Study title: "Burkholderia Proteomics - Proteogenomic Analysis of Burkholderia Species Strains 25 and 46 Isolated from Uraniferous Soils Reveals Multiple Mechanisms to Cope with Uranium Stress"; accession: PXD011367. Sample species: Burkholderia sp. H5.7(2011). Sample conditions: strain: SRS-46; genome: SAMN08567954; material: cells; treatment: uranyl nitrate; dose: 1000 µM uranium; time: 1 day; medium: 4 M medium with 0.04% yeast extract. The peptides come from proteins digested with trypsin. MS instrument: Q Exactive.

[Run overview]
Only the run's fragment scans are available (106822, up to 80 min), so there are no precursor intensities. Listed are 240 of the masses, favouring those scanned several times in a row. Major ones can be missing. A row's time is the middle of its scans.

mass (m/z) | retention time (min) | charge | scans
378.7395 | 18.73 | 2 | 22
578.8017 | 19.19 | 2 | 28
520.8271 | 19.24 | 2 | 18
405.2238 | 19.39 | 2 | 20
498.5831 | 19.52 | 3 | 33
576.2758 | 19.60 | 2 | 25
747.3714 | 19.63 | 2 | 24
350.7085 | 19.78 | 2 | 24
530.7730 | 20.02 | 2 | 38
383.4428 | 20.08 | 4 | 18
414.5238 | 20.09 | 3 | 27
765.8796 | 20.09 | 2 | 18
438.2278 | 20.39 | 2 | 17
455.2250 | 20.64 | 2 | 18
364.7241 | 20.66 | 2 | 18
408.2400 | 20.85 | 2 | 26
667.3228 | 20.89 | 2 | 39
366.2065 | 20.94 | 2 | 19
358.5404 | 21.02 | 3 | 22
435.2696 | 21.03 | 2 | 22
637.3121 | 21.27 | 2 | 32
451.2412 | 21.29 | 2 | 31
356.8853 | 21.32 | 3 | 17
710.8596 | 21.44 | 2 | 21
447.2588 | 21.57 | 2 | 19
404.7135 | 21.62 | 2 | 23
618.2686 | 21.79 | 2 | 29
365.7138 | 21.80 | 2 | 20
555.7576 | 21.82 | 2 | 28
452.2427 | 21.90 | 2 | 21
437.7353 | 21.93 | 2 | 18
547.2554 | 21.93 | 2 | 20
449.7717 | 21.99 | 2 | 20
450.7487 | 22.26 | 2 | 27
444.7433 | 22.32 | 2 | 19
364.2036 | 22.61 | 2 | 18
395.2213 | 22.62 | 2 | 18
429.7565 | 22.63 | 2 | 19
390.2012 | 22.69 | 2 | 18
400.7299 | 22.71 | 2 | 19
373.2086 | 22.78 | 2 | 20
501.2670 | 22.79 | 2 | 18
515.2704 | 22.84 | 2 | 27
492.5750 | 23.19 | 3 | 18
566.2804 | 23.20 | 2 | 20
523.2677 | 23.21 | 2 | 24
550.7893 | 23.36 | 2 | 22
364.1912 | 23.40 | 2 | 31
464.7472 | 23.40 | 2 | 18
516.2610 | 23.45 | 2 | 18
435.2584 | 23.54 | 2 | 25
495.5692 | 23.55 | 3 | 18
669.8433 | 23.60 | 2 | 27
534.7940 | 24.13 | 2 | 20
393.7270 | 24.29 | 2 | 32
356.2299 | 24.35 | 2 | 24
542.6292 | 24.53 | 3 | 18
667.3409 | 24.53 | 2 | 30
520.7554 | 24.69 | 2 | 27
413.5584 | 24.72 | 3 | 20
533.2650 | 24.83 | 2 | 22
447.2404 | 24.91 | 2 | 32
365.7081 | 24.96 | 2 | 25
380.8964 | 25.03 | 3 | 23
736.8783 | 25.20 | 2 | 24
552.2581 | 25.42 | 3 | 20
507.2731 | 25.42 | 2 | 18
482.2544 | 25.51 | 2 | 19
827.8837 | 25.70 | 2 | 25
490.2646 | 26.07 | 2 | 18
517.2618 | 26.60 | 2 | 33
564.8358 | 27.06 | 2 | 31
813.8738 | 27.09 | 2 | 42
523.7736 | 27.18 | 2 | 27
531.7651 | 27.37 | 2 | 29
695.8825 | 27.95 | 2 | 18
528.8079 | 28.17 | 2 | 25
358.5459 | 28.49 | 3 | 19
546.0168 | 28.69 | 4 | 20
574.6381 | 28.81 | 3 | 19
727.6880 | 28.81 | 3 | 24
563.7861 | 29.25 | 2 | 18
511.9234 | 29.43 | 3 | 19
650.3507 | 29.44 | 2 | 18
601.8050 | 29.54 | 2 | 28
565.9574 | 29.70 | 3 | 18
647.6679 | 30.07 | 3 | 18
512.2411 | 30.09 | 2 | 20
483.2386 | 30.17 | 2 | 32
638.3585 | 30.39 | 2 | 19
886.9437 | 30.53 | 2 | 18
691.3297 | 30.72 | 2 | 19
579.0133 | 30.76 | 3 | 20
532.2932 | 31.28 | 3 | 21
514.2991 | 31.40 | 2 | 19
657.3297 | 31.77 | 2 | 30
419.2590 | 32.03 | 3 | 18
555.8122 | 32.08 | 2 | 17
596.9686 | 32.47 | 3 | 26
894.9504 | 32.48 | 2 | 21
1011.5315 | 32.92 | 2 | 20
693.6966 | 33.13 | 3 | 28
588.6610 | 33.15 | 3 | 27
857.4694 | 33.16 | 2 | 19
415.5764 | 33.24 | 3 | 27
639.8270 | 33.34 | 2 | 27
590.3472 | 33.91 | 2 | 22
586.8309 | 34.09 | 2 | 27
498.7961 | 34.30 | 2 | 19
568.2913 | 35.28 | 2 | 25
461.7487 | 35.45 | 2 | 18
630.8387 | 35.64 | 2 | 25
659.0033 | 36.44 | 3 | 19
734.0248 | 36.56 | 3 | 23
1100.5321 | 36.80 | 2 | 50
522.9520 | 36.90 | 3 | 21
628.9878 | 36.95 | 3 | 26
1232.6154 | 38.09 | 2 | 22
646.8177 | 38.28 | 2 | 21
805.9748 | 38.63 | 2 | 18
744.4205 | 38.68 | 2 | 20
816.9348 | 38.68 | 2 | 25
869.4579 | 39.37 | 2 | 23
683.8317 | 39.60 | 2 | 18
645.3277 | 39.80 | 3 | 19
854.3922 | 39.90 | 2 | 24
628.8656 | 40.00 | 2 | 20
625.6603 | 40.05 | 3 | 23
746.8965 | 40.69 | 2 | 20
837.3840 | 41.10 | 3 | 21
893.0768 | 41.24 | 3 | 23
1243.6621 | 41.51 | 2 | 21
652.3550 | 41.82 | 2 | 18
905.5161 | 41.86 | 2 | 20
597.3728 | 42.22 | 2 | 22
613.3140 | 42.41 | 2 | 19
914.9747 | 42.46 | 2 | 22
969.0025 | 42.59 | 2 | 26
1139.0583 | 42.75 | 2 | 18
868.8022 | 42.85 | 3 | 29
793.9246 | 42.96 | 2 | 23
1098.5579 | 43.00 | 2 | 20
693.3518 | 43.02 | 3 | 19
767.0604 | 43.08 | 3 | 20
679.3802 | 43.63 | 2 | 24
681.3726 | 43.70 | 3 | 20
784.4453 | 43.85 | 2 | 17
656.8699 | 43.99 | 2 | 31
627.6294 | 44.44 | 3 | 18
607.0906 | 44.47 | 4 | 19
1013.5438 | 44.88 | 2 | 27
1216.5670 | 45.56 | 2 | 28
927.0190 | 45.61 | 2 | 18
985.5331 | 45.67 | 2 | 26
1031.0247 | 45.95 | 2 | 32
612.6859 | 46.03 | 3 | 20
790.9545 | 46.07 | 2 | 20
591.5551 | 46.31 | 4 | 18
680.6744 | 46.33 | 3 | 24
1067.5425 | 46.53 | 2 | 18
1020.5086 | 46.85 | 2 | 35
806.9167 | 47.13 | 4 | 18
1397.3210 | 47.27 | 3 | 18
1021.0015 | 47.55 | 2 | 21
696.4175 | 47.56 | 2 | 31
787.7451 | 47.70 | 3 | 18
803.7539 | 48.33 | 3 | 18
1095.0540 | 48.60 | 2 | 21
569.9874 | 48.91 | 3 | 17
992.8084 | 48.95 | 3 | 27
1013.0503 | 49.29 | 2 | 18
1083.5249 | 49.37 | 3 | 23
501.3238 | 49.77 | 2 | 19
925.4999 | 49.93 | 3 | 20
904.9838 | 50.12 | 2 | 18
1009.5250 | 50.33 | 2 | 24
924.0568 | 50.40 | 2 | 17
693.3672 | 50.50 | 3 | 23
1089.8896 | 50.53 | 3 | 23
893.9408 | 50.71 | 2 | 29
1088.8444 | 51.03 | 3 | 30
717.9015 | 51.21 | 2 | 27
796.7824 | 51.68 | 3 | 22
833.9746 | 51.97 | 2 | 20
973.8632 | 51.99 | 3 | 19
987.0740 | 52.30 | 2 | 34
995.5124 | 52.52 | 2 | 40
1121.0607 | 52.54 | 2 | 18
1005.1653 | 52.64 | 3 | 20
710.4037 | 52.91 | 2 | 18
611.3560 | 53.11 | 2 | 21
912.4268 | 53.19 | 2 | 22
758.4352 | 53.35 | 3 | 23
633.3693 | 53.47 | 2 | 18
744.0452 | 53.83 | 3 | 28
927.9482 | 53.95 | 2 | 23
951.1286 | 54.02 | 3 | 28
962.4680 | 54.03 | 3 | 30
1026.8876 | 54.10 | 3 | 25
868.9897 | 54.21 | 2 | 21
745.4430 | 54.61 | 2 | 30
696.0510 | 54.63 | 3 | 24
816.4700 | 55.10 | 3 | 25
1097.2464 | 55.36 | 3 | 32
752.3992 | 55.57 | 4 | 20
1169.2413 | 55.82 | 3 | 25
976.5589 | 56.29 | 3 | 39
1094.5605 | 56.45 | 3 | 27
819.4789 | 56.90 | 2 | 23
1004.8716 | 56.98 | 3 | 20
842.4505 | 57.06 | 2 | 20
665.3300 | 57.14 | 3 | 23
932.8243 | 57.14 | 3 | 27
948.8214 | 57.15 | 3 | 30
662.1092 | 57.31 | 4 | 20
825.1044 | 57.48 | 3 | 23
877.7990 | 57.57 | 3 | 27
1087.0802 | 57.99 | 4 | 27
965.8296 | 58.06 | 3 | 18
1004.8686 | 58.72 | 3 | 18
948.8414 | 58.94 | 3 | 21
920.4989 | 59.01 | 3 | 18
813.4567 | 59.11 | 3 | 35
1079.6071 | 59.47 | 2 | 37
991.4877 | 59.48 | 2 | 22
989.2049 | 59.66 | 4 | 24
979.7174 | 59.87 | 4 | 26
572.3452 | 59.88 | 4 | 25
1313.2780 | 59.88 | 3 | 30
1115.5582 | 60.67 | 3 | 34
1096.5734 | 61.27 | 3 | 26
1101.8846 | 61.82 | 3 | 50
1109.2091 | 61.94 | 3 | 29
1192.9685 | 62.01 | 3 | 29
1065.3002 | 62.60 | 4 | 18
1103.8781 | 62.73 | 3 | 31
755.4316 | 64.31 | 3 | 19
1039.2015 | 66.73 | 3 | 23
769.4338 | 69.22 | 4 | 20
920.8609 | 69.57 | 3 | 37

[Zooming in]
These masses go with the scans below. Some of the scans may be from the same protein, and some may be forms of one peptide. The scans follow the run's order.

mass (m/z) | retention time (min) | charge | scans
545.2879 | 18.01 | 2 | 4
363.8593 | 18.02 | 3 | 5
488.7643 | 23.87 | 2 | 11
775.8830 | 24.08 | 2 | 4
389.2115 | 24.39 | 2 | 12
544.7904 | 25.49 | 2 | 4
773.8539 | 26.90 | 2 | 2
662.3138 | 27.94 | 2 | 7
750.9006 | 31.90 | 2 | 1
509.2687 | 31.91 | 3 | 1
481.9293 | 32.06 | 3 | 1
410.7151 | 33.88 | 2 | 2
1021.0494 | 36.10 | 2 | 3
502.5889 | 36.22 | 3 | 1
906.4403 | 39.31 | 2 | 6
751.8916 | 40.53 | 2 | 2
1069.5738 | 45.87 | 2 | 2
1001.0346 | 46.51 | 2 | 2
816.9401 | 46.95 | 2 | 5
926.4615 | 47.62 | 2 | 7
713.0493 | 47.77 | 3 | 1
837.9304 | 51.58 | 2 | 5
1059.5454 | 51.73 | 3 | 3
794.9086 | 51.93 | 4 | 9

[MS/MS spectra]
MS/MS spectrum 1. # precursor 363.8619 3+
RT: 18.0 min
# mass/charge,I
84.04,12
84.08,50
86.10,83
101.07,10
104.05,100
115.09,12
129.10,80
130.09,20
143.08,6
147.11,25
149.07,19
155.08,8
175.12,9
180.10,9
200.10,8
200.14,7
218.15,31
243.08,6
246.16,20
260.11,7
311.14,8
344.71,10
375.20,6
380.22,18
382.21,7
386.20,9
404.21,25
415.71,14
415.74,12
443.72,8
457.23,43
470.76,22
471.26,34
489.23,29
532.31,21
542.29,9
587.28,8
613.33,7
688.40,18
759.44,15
Proposed sequence: QMAALEALSR, 55%; AAGVWDAISAK picked at isotope +1, 15%
More than one sequence is compatible with the scan.
Marked peaks (best match):
84.04 → imm. E-H2O
86.10 → imm. L/I
101.07 → a1
104.05 → imm. M
175.12 → y1
243.08 → b2-NH3
260.11 → b2
344.71 → y6++
380.22 → y7++
415.74 → y8++
688.40 → y6
759.44 → y7

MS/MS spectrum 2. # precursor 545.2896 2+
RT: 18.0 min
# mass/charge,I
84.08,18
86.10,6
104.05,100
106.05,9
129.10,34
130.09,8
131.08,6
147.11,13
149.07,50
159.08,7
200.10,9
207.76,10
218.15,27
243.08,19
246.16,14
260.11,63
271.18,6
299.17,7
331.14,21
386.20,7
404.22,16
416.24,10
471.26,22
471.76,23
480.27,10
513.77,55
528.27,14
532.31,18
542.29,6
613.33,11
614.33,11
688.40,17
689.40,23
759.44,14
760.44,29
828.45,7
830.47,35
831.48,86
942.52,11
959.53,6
Proposed sequence: QMAALEALSR, 90%
Marked peaks:
86.10 → imm. L/I
104.05 → imm. M
243.08 → b2-NH3
260.11 → b2
331.14 → b3
688.40 → y6
759.44 → y7
830.47 → y8

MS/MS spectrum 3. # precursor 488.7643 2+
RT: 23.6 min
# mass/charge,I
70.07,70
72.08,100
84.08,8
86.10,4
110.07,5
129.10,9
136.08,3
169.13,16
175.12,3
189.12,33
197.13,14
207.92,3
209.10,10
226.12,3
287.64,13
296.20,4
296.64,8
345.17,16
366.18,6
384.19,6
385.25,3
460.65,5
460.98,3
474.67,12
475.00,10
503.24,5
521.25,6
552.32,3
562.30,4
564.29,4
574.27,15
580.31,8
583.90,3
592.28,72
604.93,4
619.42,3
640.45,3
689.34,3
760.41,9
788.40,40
Proposed sequence: HAPAGSAPVVA, 98%
Marked peaks:
70.07 → imm. P
72.08 → imm. V
110.07 → imm. H
169.13 → internal-PV-CO
189.12 → y2
197.13 → internal-PV
209.10 → b2
226.12 → internal-PAG
287.64 → b7-H2O++
296.20 → internal-PVV
296.64 → b7++
345.17 → b8++
384.19 → internal-PAGSA
385.25 → y4
503.24 → b6-H2O
521.25 → b6
564.29 → a7
574.27 → b7-H2O
592.28 → b7
689.34 → b8
760.41 → a9
788.40 → b9

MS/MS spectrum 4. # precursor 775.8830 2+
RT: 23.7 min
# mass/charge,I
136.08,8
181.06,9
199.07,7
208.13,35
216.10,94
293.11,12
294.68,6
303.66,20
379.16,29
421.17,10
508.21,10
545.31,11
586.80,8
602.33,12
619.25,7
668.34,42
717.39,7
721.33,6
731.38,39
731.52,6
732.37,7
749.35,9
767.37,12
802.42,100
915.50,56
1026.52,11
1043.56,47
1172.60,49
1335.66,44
Proposed sequence: no peptide assigned

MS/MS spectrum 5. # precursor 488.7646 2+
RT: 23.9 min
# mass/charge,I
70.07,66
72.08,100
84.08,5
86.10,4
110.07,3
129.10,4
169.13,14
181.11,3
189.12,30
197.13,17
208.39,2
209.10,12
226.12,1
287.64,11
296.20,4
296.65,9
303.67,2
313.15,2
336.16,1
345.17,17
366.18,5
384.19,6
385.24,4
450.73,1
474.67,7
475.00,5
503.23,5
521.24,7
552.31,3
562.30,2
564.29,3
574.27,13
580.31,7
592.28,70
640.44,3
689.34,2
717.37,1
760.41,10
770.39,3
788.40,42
The same precursor as scan 3 and at about the same time. Shared peaks include that scan's b6, b7, b7++, b8, b8++, b9, y2 and y4.
Proposed sequence: HAPAGSAPVVA, 99%
Marked peaks:
70.07 → imm. P
72.08 → imm. V
110.07 → imm. H
169.13 → internal-PV-CO
181.11 → a2
189.12 → y2
197.13 → internal-PV
209.10 → b2
226.12 → internal-PAG
287.64 → b7-H2O++
296.20 → internal-PVV
296.65 → b7++
313.15 → internal-PAGS
336.16 → b8-H2O++
345.17 → b8++
384.19 → internal-PAGSA
385.24 → y4
503.23 → b6-H2O
521.24 → b6
564.29 → a7
574.27 → b7-H2O
592.28 → b7
689.34 → b8
760.41 → a9
770.39 → b9-H2O
788.40 → b9

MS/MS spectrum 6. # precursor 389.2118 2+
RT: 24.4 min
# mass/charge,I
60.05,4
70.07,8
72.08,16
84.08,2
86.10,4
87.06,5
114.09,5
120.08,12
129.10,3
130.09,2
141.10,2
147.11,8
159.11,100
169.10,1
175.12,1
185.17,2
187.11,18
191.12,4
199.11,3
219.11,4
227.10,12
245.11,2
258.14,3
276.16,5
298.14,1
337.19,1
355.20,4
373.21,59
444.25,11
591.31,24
Proposed sequence: SVFAPEK, 98%
Marked peaks:
60.05 → a1
70.07 → imm. P
72.08 → imm. V
84.08 → imm. K-NH3
120.08 → imm. F
129.10 → y1-H2O
130.09 → y1-NH3
147.11 → y1
159.11 → a2
169.10 → b2-H2O
187.11 → b2
191.12 → internal-FA-CO
199.11 → internal-PE-CO
219.11 → internal-FA
227.10 → internal-PE
258.14 → y2-H2O
276.16 → y2
298.14 → internal-APE
355.20 → y3-H2O
373.21 → y3
444.25 → y4
591.31 → y5

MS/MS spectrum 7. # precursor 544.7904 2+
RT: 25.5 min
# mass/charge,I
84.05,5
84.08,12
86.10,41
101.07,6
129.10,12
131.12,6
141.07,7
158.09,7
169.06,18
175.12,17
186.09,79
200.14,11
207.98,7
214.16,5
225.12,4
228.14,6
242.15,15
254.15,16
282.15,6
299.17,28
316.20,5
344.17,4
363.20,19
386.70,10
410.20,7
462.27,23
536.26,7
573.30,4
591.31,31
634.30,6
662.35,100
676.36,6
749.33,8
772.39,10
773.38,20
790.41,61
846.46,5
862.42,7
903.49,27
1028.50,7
Proposed sequence: ANLQAEVSTR, 99%
Marked peaks:
84.05 → imm. E-H2O
86.10 → imm. L/I
101.07 → imm. Q
158.09 → a2
169.06 → b2-NH3
175.12 → y1
186.09 → b2
200.14 → internal-NL-CO
214.16 → internal-LQ-CO
228.14 → internal-NL
242.15 → internal-LQ
282.15 → b3-NH3
299.17 → b3
363.20 → y3
386.70 → y7-H2O++
410.20 → b4-NH3
462.27 → y4
573.30 → y5-H2O
591.31 → y5
662.35 → y6
772.39 → y7-H2O
773.38 → y7-NH3
790.41 → y7
903.49 → y8

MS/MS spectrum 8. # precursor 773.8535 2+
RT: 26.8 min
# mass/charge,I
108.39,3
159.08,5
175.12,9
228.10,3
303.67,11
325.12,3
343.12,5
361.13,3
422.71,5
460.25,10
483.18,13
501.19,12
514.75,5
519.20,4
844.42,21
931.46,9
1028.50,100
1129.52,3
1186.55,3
Proposed sequence: none found

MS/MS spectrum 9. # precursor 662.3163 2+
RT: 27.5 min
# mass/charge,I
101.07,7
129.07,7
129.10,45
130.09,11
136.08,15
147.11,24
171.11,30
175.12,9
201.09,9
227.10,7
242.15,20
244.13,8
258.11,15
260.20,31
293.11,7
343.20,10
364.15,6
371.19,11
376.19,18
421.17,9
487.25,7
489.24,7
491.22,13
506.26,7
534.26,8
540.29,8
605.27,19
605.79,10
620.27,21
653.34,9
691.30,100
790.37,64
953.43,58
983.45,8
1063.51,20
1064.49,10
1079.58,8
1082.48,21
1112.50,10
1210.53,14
Proposed sequence: LGAEYVAEDNSR, 99%
Marked peaks:
101.07 → internal-GA-CO
129.07 → internal-GA
136.08 → imm. Y
171.11 → b2
175.12 → y1
201.09 → internal-AE
242.15 → b3
258.11 → internal-GAE
293.11 → internal-EY
343.20 → a4
364.15 → internal-AEY
371.19 → b4
376.19 → y3
491.22 → y4
506.26 → a5
534.26 → b5
620.27 → y5
691.30 → y6
790.37 → y7
953.43 → y8
1082.48 → y9
1210.53 → y11

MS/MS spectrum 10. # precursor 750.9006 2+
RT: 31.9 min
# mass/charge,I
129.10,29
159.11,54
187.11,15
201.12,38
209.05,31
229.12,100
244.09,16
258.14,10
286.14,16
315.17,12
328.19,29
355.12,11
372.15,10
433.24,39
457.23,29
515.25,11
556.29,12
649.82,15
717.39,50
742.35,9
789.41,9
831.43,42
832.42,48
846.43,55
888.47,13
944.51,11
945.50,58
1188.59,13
Proposed sequence: VEVEVVGTQE[Carbamidomethyl]VQK, 65%
Marked peaks:
129.10 → y1-H2O
201.12 → a2
229.12 → b2
258.14 → y2-NH3
286.14 → internal-E[Carbamidomethyl]V
328.19 → b3
457.23 → b4
515.25 → internal-TQE[Carbamidomethyl]V
556.29 → b5
789.41 → y6
846.43 → y7
945.50 → y8

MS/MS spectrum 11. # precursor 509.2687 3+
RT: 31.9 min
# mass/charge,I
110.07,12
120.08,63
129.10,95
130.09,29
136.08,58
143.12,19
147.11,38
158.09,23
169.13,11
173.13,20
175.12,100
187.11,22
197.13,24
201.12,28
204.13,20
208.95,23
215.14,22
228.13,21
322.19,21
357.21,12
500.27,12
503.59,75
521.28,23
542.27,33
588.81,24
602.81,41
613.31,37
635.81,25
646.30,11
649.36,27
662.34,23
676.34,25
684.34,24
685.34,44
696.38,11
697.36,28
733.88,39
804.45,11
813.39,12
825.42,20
Proposed sequence: RVVSRDEAAGYFR, 99%
Marked peaks:
120.08 → b2-NH3++
136.08 → imm. Y
158.09 → y1-NH3
175.12 → y1
187.11 → internal-VS
322.19 → y2
357.21 → b6++
503.59 → precursor-NH3+++
521.28 → b10++
542.27 → y4
602.81 → b11++
613.31 → y5
635.81 → y11++
676.34 → b12++
684.34 → y6
685.34 → y12++
696.38 → b6-NH3
813.39 → y7
825.42 → b7-NH3

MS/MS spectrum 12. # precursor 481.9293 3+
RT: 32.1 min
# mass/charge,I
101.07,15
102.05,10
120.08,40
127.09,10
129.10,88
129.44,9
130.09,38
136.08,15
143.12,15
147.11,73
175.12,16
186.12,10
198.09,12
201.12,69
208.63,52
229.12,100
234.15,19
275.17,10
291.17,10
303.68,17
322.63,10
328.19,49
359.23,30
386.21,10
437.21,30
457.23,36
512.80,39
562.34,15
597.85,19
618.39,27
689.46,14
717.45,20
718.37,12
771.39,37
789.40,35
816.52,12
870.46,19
Proposed sequence: VEVEVVGTQEVQK, 99%
Marked peaks:
101.07 → imm. Q
102.05 → imm. E
129.10 → y1-H2O
130.09 → y1-NH3
147.11 → y1
201.12 → a2
229.12 → b2
275.17 → y2
328.19 → b3
457.23 → b4
771.39 → y7-H2O
789.40 → y7

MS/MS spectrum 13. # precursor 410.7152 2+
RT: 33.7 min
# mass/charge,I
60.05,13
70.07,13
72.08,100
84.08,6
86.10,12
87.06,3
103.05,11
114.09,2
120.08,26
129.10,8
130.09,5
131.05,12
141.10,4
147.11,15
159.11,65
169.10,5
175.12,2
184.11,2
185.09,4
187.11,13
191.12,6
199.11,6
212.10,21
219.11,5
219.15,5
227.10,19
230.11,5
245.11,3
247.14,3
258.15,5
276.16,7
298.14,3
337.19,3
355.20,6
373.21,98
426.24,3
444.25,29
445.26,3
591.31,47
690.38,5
Compared with scan 6, this peptide measures about 43.01 Da heavier. The peaks in common include scan 6's y1, y2, y3, y4 and y5. Moved by the same mass: scan 6's b2 to 230.11.
Proposed sequence: [Carbamyl]-SVFAPEK, 90%
Marked peaks:
60.05 → imm. S
70.07 → imm. P
72.08 → imm. V
84.08 → imm. K-NH3
103.05 → a1
120.08 → imm. F
129.10 → y1-H2O
130.09 → y1-NH3
131.05 → b1
141.10 → internal-AP-CO
147.11 → y1
169.10 → internal-AP
191.12 → internal-FA-CO
199.11 → internal-PE-CO
212.10 → b2-H2O
219.11 → internal-FA
219.15 → internal-VF-CO
227.10 → internal-PE
230.11 → b2
247.14 → internal-VF
258.15 → y2-H2O
276.16 → y2
298.14 → internal-APE
337.19 → y6-NH3++
355.20 → y3-H2O
373.21 → y3
426.24 → y4-H2O
444.25 → y4
591.31 → y5
690.38 → y6

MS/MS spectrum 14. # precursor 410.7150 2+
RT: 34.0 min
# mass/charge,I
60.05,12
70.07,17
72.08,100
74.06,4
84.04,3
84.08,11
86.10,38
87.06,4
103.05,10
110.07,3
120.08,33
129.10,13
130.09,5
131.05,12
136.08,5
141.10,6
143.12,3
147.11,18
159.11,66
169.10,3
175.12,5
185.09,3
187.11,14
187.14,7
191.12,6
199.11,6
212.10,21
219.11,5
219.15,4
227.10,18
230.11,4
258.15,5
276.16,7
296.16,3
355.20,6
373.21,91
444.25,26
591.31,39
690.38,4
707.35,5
Same precursor as scan 13 and at about the same time. Recurring here: that scan's b1, b2, y1, y2, y3, y4, y5 and y6.
Proposed sequence: [Carbamyl]-SVFAPEK, 90%
Marked peaks:
60.05 → imm. S
70.07 → imm. P
72.08 → imm. V
84.04 → imm. E-H2O
84.08 → imm. K-NH3
103.05 → a1
120.08 → imm. F
129.10 → y1-H2O
130.09 → y1-NH3
131.05 → b1
141.10 → internal-AP-CO
147.11 → y1
169.10 → internal-AP
191.12 → internal-FA-CO
199.11 → internal-PE-CO
212.10 → b2-H2O
219.11 → internal-FA
227.10 → internal-PE
230.11 → b2
258.15 → y2-H2O
276.16 → y2
296.16 → y5++
355.20 → y3-H2O
373.21 → y3
444.25 → y4
591.31 → y5
690.38 → y6

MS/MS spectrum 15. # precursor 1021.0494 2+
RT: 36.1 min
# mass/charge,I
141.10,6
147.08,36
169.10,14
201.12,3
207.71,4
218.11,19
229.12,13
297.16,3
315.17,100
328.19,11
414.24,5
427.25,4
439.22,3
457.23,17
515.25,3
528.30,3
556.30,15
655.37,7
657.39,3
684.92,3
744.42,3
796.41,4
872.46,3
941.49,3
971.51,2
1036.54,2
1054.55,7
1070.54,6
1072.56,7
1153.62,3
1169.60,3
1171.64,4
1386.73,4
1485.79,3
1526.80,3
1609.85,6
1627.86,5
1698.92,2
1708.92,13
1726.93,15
Against scan 12, this peptide measures about 597.32 Da heavier. Recurring here: that scan's b2, b3 and b4. Moved by the same mass: that scan's y1 to 744.42 (y7 here), y7 to 1386.73 (y13 here).
Proposed sequence: VEVEVVGTQEVQKTTVPAQ, 99%
Marked peaks:
141.10 → internal-PA-CO
147.08 → y1
169.10 → internal-PA
201.12 → a2
218.11 → y2
229.12 → b2
297.16 → y3-H2O
315.17 → y3
328.19 → b3
414.24 → y4
427.25 → internal-VEVV
439.22 → b4-H2O
457.23 → b4
528.30 → a5
556.30 → b5
655.37 → b6
744.42 → y7
941.49 → b9
971.51 → y18++
1070.54 → b10
1169.60 → b11
1386.73 → y13
1485.79 → y14
1526.80 → b14
1609.85 → b15-H2O
1627.86 → b15
1708.92 → b16-H2O
1726.93 → b16

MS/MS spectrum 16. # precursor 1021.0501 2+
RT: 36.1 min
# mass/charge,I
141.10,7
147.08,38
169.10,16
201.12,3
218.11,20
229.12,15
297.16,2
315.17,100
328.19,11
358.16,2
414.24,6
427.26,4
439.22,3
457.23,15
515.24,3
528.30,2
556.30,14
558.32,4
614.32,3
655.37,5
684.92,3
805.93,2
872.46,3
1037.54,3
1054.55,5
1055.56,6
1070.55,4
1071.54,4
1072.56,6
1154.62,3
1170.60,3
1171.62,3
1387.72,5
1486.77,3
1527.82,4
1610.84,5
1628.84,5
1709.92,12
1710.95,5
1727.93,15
The same precursor as scan 15 and at about the same time. The peaks in common include scan 15's b3, b4, b5, b6, y1, y2, y3 and y4.
Proposed sequence: VEVEVVGTQEVQKTTVPAQ, 99%
Marked peaks:
141.10 → internal-PA-CO
147.08 → y1
169.10 → internal-PA
201.12 → a2
218.11 → y2
229.12 → b2
297.16 → y3-H2O
315.17 → y3
328.19 → b3
358.16 → internal-EVE
414.24 → y4
427.26 → internal-VEVV
439.22 → b4-H2O
457.23 → b4
528.30 → a5
556.30 → b5
655.37 → b6
805.93 → b15-NH3++
1610.84 → b15-NH3

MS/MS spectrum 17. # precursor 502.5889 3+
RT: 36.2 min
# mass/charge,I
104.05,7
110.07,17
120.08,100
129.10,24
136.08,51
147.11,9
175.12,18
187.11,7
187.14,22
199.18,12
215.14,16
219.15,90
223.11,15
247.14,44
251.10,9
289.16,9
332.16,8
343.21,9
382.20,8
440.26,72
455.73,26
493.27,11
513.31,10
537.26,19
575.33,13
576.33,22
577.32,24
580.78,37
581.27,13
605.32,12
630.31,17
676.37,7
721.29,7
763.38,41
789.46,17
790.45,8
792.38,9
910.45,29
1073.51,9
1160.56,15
Proposed sequence: VFVSYFGEHPPAR, 99%
Marked peaks:
110.07 → imm. H
120.08 → imm. F
136.08 → imm. Y
175.12 → y1
187.11 → internal-VS
219.15 → a2
223.11 → internal-SY-CO
247.14 → b2
251.10 → internal-SY
289.16 → y5++
343.21 → y3
382.20 → y7++
440.26 → y4
455.73 → y8++
537.26 → y9++
577.32 → y5
580.78 → y10++
630.31 → y11++
763.38 → y7
910.45 → y8
1073.51 → y9
1160.56 → y10

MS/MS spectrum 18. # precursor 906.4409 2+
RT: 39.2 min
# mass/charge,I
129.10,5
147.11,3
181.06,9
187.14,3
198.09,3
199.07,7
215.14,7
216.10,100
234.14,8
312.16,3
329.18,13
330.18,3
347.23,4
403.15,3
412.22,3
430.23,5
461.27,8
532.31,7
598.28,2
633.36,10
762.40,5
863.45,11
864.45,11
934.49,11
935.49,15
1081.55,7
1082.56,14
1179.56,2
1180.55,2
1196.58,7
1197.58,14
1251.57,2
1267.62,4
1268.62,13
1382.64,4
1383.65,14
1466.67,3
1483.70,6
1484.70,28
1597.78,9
Proposed sequence: SQITDADFATETANLSK, 99%
Marked peaks:
129.10 → y1-H2O
147.11 → y1
187.14 → internal-IT-CO
198.09 → b2-H2O
199.07 → b2-NH3
215.14 → internal-IT
216.10 → b2
234.14 → y2
312.16 → b3-NH3
329.18 → b3
347.23 → y3
403.15 → internal-TDAD
412.22 → b4-H2O
430.23 → b4
461.27 → y4
532.31 → y5
598.28 → b6-H2O
633.36 → y6
762.40 → y7
863.45 → y8
864.45 → y8 13C
934.49 → y9
1081.55 → y10
1179.56 → y11-NH3
1196.58 → y11
1267.62 → y12
1382.64 → y13
1466.67 → y14-NH3
1483.70 → y14

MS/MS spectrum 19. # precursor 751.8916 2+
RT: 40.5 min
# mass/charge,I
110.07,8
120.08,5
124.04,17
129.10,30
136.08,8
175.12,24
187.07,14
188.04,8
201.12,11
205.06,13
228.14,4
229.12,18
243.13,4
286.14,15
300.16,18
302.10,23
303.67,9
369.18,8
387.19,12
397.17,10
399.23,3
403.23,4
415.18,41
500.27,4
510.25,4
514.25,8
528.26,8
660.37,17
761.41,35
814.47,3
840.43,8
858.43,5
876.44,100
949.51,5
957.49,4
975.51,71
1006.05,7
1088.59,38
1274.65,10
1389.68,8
Proposed sequence: LDGELVDTSAVIDR, 99%
Marked peaks:
175.12 → y1
187.07 → internal-GE
201.12 → a2
229.12 → b2
243.13 → internal-EL
286.14 → b3
300.16 → internal-GEL
302.10 → internal-DGE
387.19 → a4
397.17 → b4-H2O
399.23 → internal-GELV
403.23 → y3
415.18 → b4
500.27 → a5
510.25 → b5-H2O
528.26 → b5
660.37 → y6
761.41 → y7
858.43 → y8-H2O
876.44 → y8
957.49 → y9-H2O
975.51 → y9
1088.59 → y10
1274.65 → y12
1389.68 → y13

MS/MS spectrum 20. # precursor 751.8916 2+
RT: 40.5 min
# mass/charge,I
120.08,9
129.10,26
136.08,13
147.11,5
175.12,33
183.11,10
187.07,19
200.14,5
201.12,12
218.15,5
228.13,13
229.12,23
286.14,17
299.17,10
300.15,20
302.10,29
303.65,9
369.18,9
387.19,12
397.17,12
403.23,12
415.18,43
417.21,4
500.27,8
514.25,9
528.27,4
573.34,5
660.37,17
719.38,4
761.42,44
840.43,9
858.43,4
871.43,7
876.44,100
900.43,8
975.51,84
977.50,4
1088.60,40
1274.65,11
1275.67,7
The same precursor as scan 19 and at about the same time. Shared peaks include that scan's y1, y3, y6, y7, y8, y9, y10 and y12.
Proposed sequence: LDGELVDTSAVIDR, 99%
Marked peaks:
175.12 → y1
187.07 → internal-GE
201.12 → a2
229.12 → b2
286.14 → b3
300.15 → internal-GEL
302.10 → internal-DGE
387.19 → a4
397.17 → b4-H2O
403.23 → y3
415.18 → b4
500.27 → a5
528.27 → b5
573.34 → y5
660.37 → y6
761.42 → y7
858.43 → y8-H2O
876.44 → y8
975.51 → y9
1088.60 → y10
1274.65 → y12

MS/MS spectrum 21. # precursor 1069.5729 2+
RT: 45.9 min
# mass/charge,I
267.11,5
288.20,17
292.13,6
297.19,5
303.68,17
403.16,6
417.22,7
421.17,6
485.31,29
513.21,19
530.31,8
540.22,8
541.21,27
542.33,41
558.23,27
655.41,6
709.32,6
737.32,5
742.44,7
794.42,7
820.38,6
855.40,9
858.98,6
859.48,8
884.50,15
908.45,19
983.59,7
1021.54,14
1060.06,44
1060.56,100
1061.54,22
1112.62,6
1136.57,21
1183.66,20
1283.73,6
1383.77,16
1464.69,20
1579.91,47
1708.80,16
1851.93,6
Proposed sequence: QYEHPVTVAEVAASIGPGLAK picked at isotope +1, 99%
Marked peaks:
267.11 → internal-EH
292.13 → b2
403.16 → b3-H2O
421.17 → b3
485.31 → y5
540.22 → b4-H2O
541.21 → b4-NH3
542.33 → y6
558.23 → b4
655.41 → y7
737.32 → b6-NH3
742.44 → y8
855.40 → b7
858.98 → y18++
983.59 → y11
1060.06 → precursor-H2O++
1060.56 → precursor-NH3++
1112.62 → y12
1183.66 → y13
1383.77 → y15
1464.69 → b14-H2O
1579.91 → y17

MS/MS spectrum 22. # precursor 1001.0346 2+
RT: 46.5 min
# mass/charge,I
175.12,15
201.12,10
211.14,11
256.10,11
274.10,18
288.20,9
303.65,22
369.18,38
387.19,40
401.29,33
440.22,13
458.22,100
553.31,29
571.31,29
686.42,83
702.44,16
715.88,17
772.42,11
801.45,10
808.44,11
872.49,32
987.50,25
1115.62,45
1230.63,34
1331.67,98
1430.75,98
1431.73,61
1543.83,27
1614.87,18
Proposed sequence: DASLAIVTDKDADGLDIIR, 99%
Marked peaks:
175.12 → y1
201.12 → internal-SL
256.10 → b3-H2O
274.10 → b3
288.20 → y2
369.18 → b4-H2O
387.19 → b4
401.29 → y3
440.22 → b5-H2O
458.22 → b5
553.31 → b6-H2O
571.31 → b6
686.42 → y6
715.88 → y13++
772.42 → y14++
801.45 → y7
872.49 → y8
987.50 → y9
1115.62 → y10
1230.63 → y11
1331.67 → y12
1430.75 → y13
1543.83 → y14
1614.87 → y15

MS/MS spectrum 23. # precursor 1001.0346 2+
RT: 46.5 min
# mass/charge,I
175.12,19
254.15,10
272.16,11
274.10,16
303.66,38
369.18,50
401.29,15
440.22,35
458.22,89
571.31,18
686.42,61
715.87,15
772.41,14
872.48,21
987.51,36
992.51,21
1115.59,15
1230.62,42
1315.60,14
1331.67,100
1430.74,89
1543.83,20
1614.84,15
Same precursor as scan 22 and at about the same time. The peaks in common include that scan's y9, y11, y12, y13, y13++, y14, y14++ and y15.
Proposed sequence: DASLAIVTDKDADGLDIIR, 99%
Marked peaks:
175.12 → y1
254.15 → internal-ASL-H2O
272.16 → internal-ASL
274.10 → b3
369.18 → b4-H2O
401.29 → y3
440.22 → b5-H2O
458.22 → b5
571.31 → b6
686.42 → y6
715.87 → y13++
772.41 → y14++
872.48 → y8
987.51 → y9
992.51 → precursor-NH3++
1115.59 → y10
1230.62 → y11
1331.67 → y12
1430.74 → y13
1543.83 → y14
1614.84 → y15

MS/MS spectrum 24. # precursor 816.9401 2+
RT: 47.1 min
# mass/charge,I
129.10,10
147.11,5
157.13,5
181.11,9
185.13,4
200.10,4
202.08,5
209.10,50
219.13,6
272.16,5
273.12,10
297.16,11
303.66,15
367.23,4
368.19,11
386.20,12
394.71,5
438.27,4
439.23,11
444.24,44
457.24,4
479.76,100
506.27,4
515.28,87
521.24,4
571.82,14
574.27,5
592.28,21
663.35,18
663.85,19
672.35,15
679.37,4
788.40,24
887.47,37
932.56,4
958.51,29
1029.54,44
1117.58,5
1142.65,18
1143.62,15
Against scan 5, this peptide measures about 656.35 Da heavier. The peaks in common include that scan's b2, b6, b7 and b9.
Proposed sequence: HAPAGSAPVVAALNSALS, 99%
Marked peaks:
157.13 → internal-AL-CO
181.11 → a2
185.13 → internal-AL
202.08 → internal-NS
209.10 → b2
219.13 → y2
272.16 → y3-H2O
273.12 → internal-NSA
297.16 → internal-APAG
367.23 → internal-APVV
386.20 → internal-ALNS
394.71 → b9++
444.24 → b10++
479.76 → b11++
506.27 → b12-H2O++
515.28 → b12++
521.24 → b6
571.82 → b13++
574.27 → b7-H2O
592.28 → b7
663.35 → b15-H2O++
663.85 → b15-NH3++
672.35 → b15++
788.40 → b9
887.47 → b10
958.51 → b11
1029.54 → b12

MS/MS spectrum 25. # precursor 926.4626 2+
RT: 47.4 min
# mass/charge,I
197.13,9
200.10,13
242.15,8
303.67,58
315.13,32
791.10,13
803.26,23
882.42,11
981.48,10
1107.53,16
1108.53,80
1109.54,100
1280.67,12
Proposed sequence: GWALWQQVEQYMRR picked at isotope +1, 60%
Marked peaks:
882.42 → y6
981.48 → y7
1109.54 → y8

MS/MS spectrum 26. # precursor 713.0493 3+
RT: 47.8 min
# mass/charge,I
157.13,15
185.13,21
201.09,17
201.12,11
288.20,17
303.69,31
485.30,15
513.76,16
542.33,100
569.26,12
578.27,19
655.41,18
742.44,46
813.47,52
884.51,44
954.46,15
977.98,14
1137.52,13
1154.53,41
Proposed sequence: QYEHPVTVAEVAASIGPGLAK, 90%
Marked peaks:
157.13 → internal-LA-CO
185.13 → internal-LA
201.09 → internal-AE
201.12 → y2-NH3
485.30 → y5
542.33 → y6
569.26 → b10-NH3++
655.41 → y7
742.44 → y8
813.47 → y9
884.51 → y10
954.46 → b8
1137.52 → b10-NH3
1154.53 → b10

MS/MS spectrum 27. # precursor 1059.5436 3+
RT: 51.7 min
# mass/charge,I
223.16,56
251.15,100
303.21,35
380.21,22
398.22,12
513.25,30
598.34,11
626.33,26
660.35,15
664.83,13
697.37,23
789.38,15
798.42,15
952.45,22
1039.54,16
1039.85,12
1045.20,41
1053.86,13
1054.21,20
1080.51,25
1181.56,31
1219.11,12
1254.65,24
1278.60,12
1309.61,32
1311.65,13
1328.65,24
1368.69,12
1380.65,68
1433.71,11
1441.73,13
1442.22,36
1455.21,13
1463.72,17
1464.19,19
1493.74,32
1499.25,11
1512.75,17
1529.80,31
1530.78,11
Proposed sequence: HLFDIAVSTQSEWAK[Methyl]VAQAQYEQNDKR, 25%
Marked peaks:
223.16 → a2
251.15 → b2
303.21 → y2
380.21 → b3-H2O
398.22 → b3
513.25 → b4
598.34 → a5
626.33 → b5
660.35 → y5
664.83 → b12++
697.37 → b6
789.38 → y6
952.45 → y7
1053.86 → precursor-NH3+++
1080.51 → y8
1328.65 → b12
1455.21 → y25-NH3++
1463.72 → y25++

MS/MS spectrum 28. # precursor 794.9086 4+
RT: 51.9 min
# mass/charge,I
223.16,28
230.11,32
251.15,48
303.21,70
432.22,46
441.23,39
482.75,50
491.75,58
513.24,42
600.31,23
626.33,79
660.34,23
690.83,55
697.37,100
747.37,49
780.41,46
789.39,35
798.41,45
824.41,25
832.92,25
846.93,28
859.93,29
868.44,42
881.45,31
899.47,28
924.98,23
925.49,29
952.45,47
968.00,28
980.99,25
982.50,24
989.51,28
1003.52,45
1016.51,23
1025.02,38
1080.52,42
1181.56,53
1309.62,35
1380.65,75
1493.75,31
Proposed sequence: HLFDIAVSTQSEWAK[Methyl]VAQAQYEQNDKR, 25%; HLFDIAVSTQSE[Methyl]WAKVAQAQYEQNDKR, 10%
Same sequence; the site is what is uncertain.
Marked peaks (best match):
223.16 → a2
251.15 → b2
303.21 → y2
513.24 → b4
600.31 → b11++
626.33 → b5
660.34 → y5
697.37 → b6
789.39 → y6
952.45 → y7

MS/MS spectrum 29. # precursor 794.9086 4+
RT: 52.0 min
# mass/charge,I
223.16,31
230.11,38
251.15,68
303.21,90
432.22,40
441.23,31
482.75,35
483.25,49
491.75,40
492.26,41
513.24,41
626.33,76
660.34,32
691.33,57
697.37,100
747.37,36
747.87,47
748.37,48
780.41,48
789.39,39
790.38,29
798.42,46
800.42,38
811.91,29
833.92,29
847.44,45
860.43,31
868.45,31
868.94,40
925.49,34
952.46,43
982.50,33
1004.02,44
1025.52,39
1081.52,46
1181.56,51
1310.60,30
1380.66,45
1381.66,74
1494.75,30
Proposed sequence: HLFDIAVSTQSE[Methyl]WAKVAQAQYEQNDKR, 25%; HLFDIAVSTQSEWAK[Methyl]VAQAQYEQNDKR, 10%
Same sequence; the site is what is uncertain.
Marked peaks (best match):
223.16 → a2
251.15 → b2
303.21 → y2
513.24 → b4
626.33 → b5
660.34 → y5
697.37 → b6
780.41 → y13-H2O++
789.39 → y6
952.46 → y7
1381.66 → y24-NH3++

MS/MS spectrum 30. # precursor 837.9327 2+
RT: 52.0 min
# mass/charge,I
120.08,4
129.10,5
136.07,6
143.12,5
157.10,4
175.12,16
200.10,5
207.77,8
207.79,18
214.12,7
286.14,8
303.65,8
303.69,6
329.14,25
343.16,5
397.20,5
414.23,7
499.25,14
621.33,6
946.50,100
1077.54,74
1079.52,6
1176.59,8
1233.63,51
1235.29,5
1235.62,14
Proposed sequence: GGVDLGVMPVEAFVER, 99%
Marked peaks:
120.08 → imm. F
129.10 → internal-GV-CO
157.10 → internal-GV
175.12 → y1
214.12 → b3
286.14 → internal-DLG
329.14 → b4
499.25 → b6
621.33 → y5
946.50 → y8
1077.54 → y9
1176.59 → y10
1233.63 → y11

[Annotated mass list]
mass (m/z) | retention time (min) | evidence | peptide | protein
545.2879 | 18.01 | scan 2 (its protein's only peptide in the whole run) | QMAALEALSR | Integrase (A0A2S8HXF5) (rests on one peptide)
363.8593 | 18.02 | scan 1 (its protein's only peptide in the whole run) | QMAALEALSR (uncertain) | Integrase (A0A2S8HXF5), if the peptide is right (rests on one peptide)
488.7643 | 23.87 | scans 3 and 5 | HAPAGSAPVVA | Phasin (A0AAQ0FHJ3)
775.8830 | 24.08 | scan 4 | unknown | -
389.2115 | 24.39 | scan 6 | SVFAPEK | Phasin (A0AAQ0FHJ3)
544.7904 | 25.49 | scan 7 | ANLQAEVSTR | a variant or close relative of Flagellin (A0AAW3N405)
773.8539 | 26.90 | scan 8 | unknown | -
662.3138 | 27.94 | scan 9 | LGAEYVAEDNSR | thrS
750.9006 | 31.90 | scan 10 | VEVEVVGTQE[Carbamidomethyl]VQK (uncertain) | OmpA-like domain-containing protein (A0AAW3NJX5), if the peptide is right
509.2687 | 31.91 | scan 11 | RVVSRDEAAGYFR | thrS
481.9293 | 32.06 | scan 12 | VEVEVVGTQEVQK | OmpA-like domain-containing protein (A0AAW3NJX5)
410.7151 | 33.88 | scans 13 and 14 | [Carbamyl]-SVFAPEK | Phasin (A0AAQ0FHJ3)
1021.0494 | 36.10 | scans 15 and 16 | VEVEVVGTQEVQKTTVPAQ | OmpA-like domain-containing protein (A0AAW3NJX5)
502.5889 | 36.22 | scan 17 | VFVSYFGEHPPAR | Endoribonuclease L-PSP (A0AAE8T475)
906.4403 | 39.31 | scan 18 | SQITDADFATETANLSK | Flagellin (A0AAW3N405)
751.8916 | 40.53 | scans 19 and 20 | LDGELVDTSAVIDR | thrS
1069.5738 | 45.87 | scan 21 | QYEHPVTVAEVAASIGPGLAK picked at isotope +1 | thrS
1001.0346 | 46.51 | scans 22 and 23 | DASLAIVTDKDADGLDIIR | thrS
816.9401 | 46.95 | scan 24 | HAPAGSAPVVAALNSALS | Phasin (A0AAQ0FHJ3)
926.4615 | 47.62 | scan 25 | GWALWQQVEQYMRR picked at isotope +1 (uncertain) | thrS, if the peptide is right
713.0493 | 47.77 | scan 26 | QYEHPVTVAEVAASIGPGLAK | thrS
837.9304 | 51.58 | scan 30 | GGVDLGVMPVEAFVER | thrS
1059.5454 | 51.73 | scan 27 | HLFDIAVSTQSEWAK[Methyl]VAQAQYEQNDKR (only a guess) | Phasin (A0AAQ0FHJ3), if the peptide is right
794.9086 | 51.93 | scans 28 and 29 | HLFDIAVSTQSEWAK[Methyl]VAQAQYEQNDKR (only a guess) | Phasin (A0AAQ0FHJ3), if the peptide is right

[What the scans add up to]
- Scans 3, 5, 6, 13, 14 and 24: 3 peptides of Phasin (DPR02_04505, A0AAQ0FHJ3, Burkholderia cepacia). These scans cover residues 2-8 and 123-140 of its 194 residues. Scans 27, 28 and 29 may belong here too.
- Scans 7 and 18: 2 peptides of Flagellin (WJ96_28075, A0AAW3N405, Burkholderia ubonensis) or of its close relatives.
- Scans 9, 11, 19, 20, 21, 22, 23, 26 and 30: 6 peptides of Threonine--tRNA ligase (thrS, A0AAU8UQU2, Burkholderia ubonensis). These scans cover residues 13-33, 40-72, 137-149, 492-503 and 611-626 of its 635 residues. Scan 25 may belong here too.
- Scans 12, 15 and 16: 2 peptides of OmpA-like domain-containing protein (WK53_21615, A0AAW3NJX5, Burkholderia ubonensis). These scans cover residues 205-223 of its 223 residues. Scan 10 may belong here too.